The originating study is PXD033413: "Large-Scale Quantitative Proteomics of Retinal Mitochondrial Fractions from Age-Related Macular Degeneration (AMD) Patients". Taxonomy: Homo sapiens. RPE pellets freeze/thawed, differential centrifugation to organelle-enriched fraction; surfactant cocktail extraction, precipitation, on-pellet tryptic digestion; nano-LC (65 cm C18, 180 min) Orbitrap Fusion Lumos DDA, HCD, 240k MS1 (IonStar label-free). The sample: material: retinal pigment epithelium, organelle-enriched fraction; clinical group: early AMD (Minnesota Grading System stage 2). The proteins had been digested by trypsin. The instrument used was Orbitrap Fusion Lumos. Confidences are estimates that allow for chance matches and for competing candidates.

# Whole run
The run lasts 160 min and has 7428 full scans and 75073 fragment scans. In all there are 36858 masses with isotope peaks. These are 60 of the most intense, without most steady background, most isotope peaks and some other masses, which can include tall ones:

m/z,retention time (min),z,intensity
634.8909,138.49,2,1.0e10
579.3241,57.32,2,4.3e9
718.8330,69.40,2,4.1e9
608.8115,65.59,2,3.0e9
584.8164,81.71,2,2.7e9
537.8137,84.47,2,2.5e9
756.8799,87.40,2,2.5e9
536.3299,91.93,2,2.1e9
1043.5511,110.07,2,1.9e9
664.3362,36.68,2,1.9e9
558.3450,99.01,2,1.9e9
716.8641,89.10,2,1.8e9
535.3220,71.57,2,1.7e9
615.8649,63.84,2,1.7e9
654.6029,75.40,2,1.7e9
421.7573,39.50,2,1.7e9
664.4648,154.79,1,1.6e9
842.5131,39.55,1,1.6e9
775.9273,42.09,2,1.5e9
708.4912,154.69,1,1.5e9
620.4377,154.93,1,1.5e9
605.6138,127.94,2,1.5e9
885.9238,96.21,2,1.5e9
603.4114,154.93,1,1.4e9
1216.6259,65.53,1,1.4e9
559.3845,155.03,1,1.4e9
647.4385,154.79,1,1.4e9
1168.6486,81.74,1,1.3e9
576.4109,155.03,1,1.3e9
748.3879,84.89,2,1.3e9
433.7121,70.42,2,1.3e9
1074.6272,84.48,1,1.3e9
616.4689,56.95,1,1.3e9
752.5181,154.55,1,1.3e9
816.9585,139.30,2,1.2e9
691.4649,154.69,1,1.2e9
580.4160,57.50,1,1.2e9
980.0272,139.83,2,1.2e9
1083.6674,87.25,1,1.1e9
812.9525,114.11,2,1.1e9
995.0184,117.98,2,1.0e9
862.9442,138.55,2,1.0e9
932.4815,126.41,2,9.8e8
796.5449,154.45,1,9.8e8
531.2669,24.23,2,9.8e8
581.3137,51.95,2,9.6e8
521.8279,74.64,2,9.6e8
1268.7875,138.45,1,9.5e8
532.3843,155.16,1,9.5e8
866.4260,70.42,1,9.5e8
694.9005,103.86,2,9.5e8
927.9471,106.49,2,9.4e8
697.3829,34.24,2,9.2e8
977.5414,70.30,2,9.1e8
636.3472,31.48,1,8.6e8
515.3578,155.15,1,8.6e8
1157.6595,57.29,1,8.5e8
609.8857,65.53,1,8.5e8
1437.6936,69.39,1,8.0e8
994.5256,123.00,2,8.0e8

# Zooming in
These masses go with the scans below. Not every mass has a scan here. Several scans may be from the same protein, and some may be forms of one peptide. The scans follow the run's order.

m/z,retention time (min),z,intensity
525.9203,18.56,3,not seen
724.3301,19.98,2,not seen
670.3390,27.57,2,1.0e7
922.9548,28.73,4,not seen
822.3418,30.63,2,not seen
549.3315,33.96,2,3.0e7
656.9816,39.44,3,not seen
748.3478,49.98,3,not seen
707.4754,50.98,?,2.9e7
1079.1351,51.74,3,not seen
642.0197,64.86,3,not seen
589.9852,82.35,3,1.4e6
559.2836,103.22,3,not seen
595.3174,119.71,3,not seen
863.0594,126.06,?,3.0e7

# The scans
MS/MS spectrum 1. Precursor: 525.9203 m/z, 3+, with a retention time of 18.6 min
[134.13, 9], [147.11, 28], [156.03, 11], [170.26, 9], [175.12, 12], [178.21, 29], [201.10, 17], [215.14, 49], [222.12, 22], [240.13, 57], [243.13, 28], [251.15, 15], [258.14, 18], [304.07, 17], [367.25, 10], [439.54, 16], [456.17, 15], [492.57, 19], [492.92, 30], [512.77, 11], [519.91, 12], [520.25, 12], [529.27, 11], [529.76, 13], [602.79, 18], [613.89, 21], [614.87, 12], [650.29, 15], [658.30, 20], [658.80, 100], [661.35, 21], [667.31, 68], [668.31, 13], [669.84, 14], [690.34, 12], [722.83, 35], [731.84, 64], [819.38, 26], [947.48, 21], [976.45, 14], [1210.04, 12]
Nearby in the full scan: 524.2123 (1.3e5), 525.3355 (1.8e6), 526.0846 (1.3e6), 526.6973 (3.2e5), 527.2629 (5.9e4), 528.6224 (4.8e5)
Identified fragments:
147.11 y1
690.34 y5
819.38 y6
947.48 y7
602.79 y9^2
667.31 y10^2
731.84 y11^2
243.13 b2
529.27 y8-18^2
529.76 y8-17^2
658.30 y10-18^2
658.80 y10-17^2
722.83 y11-18^2
215.14 a2
519.91 parent-18^3
240.13 int. KE-18
258.14 int. KE
Sequence: LEEEQKEEEERK [0.99]

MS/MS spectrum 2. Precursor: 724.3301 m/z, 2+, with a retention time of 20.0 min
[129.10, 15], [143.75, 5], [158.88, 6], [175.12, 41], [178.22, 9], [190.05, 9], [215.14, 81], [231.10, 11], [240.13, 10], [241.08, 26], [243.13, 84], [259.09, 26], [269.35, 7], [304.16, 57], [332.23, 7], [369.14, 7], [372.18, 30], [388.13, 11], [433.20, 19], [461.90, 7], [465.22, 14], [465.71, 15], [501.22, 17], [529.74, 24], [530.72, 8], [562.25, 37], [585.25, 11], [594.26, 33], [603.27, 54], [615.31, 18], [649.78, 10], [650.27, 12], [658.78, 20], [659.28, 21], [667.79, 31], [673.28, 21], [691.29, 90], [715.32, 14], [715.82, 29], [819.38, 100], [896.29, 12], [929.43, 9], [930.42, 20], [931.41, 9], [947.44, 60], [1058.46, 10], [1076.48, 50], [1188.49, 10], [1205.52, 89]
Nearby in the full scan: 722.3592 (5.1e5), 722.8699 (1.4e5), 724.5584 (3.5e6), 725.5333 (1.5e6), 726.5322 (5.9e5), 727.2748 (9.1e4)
Compared with scan 1, the neutral mass is about 128.09 Da lighter. Shared peaks include that scan's b2. Moved by the same mass, divided by the ion's charge: that scan's y5 to 562.25 (y4 here), y6 to 691.29 (y5 here), y7 to 819.38 (y6 here), y10^2 to 603.27 (y9^2 here), y11^2 to 667.79 (y10^2 here).
Identified fragments:
175.12 y1
304.16 y2
433.20 y3
562.25 y4
691.29 y5
819.38 y6
947.44 y7
1076.48 y8
1205.52 y9
603.27 y9^2
667.79 y10^2
243.13 b2
372.18 b3
501.22 b4
673.28 y5-18
929.43 y7-18
930.42 y7-17
465.22 y7-18^2
465.71 y7-17^2
1058.46 y8-18
529.74 y8-18^2
1188.49 y9-17
594.26 y9-18^2
658.78 y10-18^2
659.28 y10-17^2
215.14 a2
715.32 parent-18^2
715.82 parent-17^2
231.10 int. EE-28
241.08 int. EE-18
259.09 int. EE
388.13 int. EEE
Sequence: LEEEQKEEEER [0.99]

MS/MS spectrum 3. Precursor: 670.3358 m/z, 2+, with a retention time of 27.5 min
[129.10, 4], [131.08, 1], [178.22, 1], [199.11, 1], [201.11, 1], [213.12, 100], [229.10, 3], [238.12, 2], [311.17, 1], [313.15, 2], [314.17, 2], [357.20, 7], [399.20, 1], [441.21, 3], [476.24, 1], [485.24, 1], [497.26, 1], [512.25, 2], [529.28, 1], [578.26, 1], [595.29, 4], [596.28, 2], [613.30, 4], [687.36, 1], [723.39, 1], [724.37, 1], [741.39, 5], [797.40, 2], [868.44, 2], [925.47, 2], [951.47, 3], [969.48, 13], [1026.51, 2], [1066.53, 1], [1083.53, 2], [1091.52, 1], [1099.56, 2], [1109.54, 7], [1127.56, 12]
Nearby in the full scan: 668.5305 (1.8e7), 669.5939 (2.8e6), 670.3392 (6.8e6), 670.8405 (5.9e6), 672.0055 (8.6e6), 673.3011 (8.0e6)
Identified fragments:
213.12 y2
314.17 y3
1026.51 b10
1127.56 b11
1066.53 y10-18
238.12 b3-18
497.26 b5-18
595.29 b6-17
1109.54 b11-18
131.08 a2
1099.56 a11
199.11 int. TP
201.11 int. PM-28
229.10 int. PM
313.15 int. PNT
357.20 int. PMK
441.21 int. PNTQ
512.25 int. PNTQA
613.30 int. PNTQAT
Sequence: GTPMKPNTQATPP [0.60]

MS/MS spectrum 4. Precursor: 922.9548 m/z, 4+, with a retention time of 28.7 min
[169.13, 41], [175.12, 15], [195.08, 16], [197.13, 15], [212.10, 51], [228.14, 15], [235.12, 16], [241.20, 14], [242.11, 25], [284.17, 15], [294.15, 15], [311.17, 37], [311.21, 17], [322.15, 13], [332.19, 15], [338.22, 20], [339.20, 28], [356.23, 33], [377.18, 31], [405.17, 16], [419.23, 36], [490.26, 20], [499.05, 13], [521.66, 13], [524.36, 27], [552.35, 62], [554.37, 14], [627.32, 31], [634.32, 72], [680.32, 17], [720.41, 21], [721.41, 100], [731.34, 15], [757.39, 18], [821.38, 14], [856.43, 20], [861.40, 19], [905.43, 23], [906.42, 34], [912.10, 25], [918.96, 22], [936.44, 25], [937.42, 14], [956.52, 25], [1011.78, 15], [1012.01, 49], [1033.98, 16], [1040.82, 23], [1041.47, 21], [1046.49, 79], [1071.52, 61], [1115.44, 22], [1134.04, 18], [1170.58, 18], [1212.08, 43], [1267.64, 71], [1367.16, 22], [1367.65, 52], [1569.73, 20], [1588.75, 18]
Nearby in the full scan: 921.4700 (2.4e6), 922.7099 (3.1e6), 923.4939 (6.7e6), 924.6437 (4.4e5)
Identified fragments:
332.19 y3
419.23 y4
490.26 y5
627.32 y6
856.43 y8
1071.52 y10
1170.58 y11
1267.64 y12
634.32 y12^2
1012.01 y19^2
1367.16 y25^2
1046.49 y29^3
356.23 b3
552.35 b5
956.52 b9
338.22 b3-18
339.20 b3-17
1134.04 b21-18^2
524.36 a5
169.13 int. PV-28
197.13 int. PV
212.10 int. NP
235.12 int. HP
242.11 int. PGS
311.17 int. NPV
405.17 int. PGSY
1367.65 y25^2 13C
Sequence: KLNPVPGSYPTQSC(cam)HPHLSPSHPVSQTQHASGQK [0.90]

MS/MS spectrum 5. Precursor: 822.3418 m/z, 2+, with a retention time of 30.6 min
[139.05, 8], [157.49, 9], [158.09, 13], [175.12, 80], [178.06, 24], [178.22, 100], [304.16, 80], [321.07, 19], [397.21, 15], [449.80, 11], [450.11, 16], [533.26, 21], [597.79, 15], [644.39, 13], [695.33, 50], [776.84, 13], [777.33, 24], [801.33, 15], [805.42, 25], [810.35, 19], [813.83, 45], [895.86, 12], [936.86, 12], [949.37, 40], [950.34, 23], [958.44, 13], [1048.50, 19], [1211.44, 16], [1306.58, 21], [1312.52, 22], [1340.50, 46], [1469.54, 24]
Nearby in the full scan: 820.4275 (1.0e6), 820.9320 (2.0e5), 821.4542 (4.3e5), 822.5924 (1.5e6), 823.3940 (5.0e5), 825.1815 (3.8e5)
Identified fragments:
175.12 y1
304.16 y2
695.33 y5
810.35 y6
533.26 y8^2
597.79 y9^2
321.07 b2
450.11 b3
1340.50 b10
1469.54 b11
158.09 y1-17
1048.50 y8-17
1306.58 y10-17
1312.52 a10
813.83 parent-17^2
Sequence: C(cam)C(cam)EEVRDYVEER [0.99]

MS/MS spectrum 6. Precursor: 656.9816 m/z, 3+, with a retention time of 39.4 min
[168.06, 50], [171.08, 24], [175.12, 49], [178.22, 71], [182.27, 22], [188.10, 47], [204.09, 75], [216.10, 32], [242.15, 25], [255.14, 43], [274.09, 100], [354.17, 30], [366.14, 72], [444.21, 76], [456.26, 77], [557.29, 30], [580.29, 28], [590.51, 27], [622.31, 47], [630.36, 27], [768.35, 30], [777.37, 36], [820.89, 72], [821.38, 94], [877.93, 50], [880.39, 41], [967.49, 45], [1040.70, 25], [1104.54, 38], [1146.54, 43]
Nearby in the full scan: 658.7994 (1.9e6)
Identified fragments:
175.12 y1
456.26 y4
967.49 y9
1104.54 y10
777.37 y15^2
820.89 y16^2
216.10 b2
255.14 y2-17
768.35 y15-18^2
188.10 a2
821.38 y16^2 13C
Sequence: NTLSGFSSAHMGSHVPSPR [0.90]

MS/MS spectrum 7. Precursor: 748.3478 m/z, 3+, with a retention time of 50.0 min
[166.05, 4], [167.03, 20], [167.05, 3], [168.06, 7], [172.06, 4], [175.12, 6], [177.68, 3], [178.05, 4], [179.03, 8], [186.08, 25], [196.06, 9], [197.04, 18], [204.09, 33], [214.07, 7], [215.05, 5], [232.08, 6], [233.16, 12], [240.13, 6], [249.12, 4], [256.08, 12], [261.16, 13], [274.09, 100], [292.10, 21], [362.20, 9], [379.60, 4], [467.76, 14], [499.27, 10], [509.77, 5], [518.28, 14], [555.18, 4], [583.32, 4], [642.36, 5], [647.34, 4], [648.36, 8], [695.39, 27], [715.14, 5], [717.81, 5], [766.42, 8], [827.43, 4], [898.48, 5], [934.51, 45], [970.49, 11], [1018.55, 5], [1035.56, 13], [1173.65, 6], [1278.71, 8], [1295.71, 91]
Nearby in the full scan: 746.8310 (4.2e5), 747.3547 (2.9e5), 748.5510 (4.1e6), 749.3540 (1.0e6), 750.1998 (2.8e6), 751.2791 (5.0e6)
Identified fragments: no assignments
Sequence: unidentified

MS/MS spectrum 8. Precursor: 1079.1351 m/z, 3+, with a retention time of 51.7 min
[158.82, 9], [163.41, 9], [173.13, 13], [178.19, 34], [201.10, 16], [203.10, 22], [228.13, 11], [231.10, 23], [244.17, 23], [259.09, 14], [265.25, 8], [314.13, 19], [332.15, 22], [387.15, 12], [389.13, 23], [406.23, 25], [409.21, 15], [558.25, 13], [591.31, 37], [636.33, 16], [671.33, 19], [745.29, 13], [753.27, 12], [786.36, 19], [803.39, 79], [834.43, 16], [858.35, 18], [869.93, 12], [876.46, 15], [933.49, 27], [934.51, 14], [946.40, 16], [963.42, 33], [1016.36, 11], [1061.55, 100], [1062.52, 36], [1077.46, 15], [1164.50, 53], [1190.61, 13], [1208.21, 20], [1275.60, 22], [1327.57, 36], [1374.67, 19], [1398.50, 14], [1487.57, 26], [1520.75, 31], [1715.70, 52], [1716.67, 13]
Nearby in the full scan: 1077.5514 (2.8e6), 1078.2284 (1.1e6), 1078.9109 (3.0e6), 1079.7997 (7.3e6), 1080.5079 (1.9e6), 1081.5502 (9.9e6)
Identified fragments:
406.23 y4
591.31 y6
803.39 y8
963.42 y9
1077.46 y10
1164.50 y11
1327.57 y12
1487.57 y13
1715.70 y15
858.35 y15^2
834.43 b7
933.49 b8
1061.55 b9
1190.61 b10
1520.75 b13
786.36 y8-17
946.40 y9-17
409.21 b7-17^2
1374.67 b12-18
389.13 int. PMC(cam)
753.27 int. PMC(cam)YSN
Sequence: KVYELSNVQEDSQPMC(cam)YSNC(cam)PDGQSTAK [0.90]

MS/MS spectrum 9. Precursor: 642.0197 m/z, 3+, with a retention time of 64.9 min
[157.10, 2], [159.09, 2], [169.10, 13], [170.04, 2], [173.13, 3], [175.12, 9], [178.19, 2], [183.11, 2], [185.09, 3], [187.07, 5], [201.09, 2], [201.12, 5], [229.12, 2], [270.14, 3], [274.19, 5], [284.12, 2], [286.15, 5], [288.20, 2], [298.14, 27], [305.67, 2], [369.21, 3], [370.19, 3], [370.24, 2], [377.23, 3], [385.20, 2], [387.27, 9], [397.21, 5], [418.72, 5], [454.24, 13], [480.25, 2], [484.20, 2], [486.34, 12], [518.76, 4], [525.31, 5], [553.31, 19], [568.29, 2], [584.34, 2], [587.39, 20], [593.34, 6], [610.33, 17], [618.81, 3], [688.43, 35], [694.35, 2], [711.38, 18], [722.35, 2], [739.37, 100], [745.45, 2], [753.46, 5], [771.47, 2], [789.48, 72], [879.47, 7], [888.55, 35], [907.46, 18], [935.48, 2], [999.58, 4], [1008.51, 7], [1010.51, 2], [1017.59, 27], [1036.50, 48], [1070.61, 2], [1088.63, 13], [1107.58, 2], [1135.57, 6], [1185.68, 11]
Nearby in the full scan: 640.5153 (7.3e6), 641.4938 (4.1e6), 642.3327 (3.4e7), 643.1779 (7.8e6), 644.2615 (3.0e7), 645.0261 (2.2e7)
Identified fragments:
175.12 y1
274.19 y2
387.27 y3
486.34 y4
587.39 y5
688.43 y6
789.48 y7
888.55 y8
1017.59 y9
1088.63 y10
1185.68 y11
593.34 y11^2
286.15 b2
454.24 b4
553.31 b5
610.33 b6
305.67 b6^2
739.37 b7
370.19 b7^2
418.72 b8^2
907.46 b9
1036.50 b10
518.76 b10^2
1135.57 b11
568.29 b11^2
618.81 b12^2
370.24 y3-17
771.47 y7-18
999.58 y9-18
1070.61 y10-18
584.34 y11-18^2
722.35 b7-17
525.31 a5
711.38 a7
879.47 a9
1008.51 a10
1107.58 a11
157.10 int. VG
169.10 int. PA
173.13 int. VT-28
183.11 int. VT-18
187.07 int. GE
201.09 int. AE
201.12 int. VT
229.12 int. EV
284.12 int. GEP
298.14 int. EPA
397.21 int. EPAV
Sequence: REPAVGEPAEVTTTVLVR [0.99]

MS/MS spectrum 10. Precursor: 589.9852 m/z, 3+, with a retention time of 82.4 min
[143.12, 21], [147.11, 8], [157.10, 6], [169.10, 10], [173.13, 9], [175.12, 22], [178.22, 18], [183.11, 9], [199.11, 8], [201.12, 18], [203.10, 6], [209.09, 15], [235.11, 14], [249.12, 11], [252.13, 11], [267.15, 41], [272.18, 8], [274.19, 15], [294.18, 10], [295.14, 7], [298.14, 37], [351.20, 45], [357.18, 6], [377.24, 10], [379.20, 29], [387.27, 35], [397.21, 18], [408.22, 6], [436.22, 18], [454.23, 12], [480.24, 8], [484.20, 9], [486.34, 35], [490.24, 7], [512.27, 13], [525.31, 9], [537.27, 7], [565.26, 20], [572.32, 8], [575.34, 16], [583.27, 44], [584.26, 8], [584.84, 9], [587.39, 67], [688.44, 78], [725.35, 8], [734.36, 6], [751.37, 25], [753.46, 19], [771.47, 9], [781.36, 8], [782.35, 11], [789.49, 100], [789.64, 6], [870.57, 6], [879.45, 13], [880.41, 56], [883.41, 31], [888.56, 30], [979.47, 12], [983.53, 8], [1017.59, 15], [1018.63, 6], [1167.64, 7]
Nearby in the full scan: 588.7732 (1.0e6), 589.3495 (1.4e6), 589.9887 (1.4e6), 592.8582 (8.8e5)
Relative to scan 9, the neutral mass is about 156.10 Da lighter. Recurring here: that scan's y2, y3, y4, y5, y6, y7, y8 and y9. Moved by the same mass: that scan's b4 to 298.14 (b3 here), b5 to 397.21 (b4 here), b6 to 454.23 (b5 here), b7 to 583.27 (b6 here), b9 to 751.37 (b8 here).
Identified fragments:
175.12 y1
274.19 y2
387.27 y3
486.34 y4
587.39 y5
688.44 y6
789.49 y7
888.56 y8
1017.59 y9
298.14 b3
397.21 b4
454.23 b5
583.27 b6
751.37 b8
880.41 b9
979.47 b10
771.47 y7-18
209.09 b2-18
379.20 b4-18
436.22 b5-18
565.26 b6-18
199.11 a2
157.10 int. VG
169.10 int. PA
173.13 int. VT-28
183.11 int. VT-18
201.12 int. VT
203.10 int. TT
357.18 int. AVGE
Sequence: EPAVGEPAEVTTTVLVR [0.99]

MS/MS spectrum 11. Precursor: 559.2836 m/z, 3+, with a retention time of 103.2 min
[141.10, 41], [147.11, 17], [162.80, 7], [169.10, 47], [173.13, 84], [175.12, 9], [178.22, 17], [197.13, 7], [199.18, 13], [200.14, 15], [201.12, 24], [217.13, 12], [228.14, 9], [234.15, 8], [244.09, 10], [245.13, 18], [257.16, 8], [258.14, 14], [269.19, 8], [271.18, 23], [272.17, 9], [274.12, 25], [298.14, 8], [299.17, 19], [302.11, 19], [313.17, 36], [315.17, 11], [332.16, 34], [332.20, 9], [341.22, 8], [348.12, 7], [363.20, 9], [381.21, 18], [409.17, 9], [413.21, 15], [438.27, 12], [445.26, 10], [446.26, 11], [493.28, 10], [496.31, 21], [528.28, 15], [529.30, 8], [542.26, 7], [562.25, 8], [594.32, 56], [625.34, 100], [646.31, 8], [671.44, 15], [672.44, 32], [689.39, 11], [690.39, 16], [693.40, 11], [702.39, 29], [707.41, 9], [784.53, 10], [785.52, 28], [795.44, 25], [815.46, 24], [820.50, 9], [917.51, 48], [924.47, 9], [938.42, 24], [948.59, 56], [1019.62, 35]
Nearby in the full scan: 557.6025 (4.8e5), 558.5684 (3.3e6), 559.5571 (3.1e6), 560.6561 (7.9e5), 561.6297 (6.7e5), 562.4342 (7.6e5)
Identified fragments:
147.11 y1
234.15 y2
381.21 y3
528.28 y4
625.34 y5
313.17 y5^2
795.44 y7
924.47 y8
938.42 b8
363.20 y3-18
348.12 int. TDM
Sequence: LKTDMYEGLPFFSK [0.99]

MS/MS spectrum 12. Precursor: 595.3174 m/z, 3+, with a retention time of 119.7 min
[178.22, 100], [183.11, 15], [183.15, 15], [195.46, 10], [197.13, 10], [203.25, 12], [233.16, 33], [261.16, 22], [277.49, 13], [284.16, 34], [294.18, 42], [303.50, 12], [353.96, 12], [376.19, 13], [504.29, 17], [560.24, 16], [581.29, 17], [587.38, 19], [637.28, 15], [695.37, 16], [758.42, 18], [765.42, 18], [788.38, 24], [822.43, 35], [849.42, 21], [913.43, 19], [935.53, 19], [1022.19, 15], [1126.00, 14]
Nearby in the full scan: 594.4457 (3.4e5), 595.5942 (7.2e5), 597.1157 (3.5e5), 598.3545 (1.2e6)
Identified fragments:
294.18 y2
183.11 y3^2
581.29 y5
765.42 y7
822.43 y8
935.53 y9
637.28 b5
849.42 b7
183.15 a2
Sequence: IPHEC(cam)LVIGALESAFK [0.90]

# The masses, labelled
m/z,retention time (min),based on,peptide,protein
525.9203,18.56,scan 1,LEEEQKEEEERK,DDRGK1
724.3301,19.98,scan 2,LEEEQKEEEER,DDRGK1
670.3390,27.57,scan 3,GTPMKPNTQATPP (uncertain),"ICAM1, if the peptide is right"
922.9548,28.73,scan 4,KLNPVPGSYPTQSC(cam)HPHLSPSHPVSQTQHASGQK,RHBDD2
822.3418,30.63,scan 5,C(cam)C(cam)EEVRDYVEER,GNGT1
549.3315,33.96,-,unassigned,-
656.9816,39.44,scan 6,NTLSGFSSAHMGSHVPSPR,a variant or close relative of SBF1
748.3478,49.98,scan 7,unassigned,-
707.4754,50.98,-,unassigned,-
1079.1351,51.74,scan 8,KVYELSNVQEDSQPMC(cam)YSNC(cam)PDGQSTAK,ICAM1
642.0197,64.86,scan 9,REPAVGEPAEVTTTVLVR,ICAM1
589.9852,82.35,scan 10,EPAVGEPAEVTTTVLVR,ICAM1
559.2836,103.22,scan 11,LKTDMYEGLPFFSK,PNPLA8
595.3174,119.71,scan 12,IPHEC(cam)LVIGALESAFK,PPM1H
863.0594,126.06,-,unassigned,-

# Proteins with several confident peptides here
- Scans 1 and 2: 2 peptides of DDRGK domain-containing protein 1 (DDRGK1, Q96HY6). These scans cover residues 165-176 of its 314 residues.
- Scans 8, 9 and 10: 3 peptides of Intercellular adhesion molecule 1 (ICAM1, P05362). These scans cover residues 77-104 and 159-176 of its 532 residues. Scan 3 may belong here too.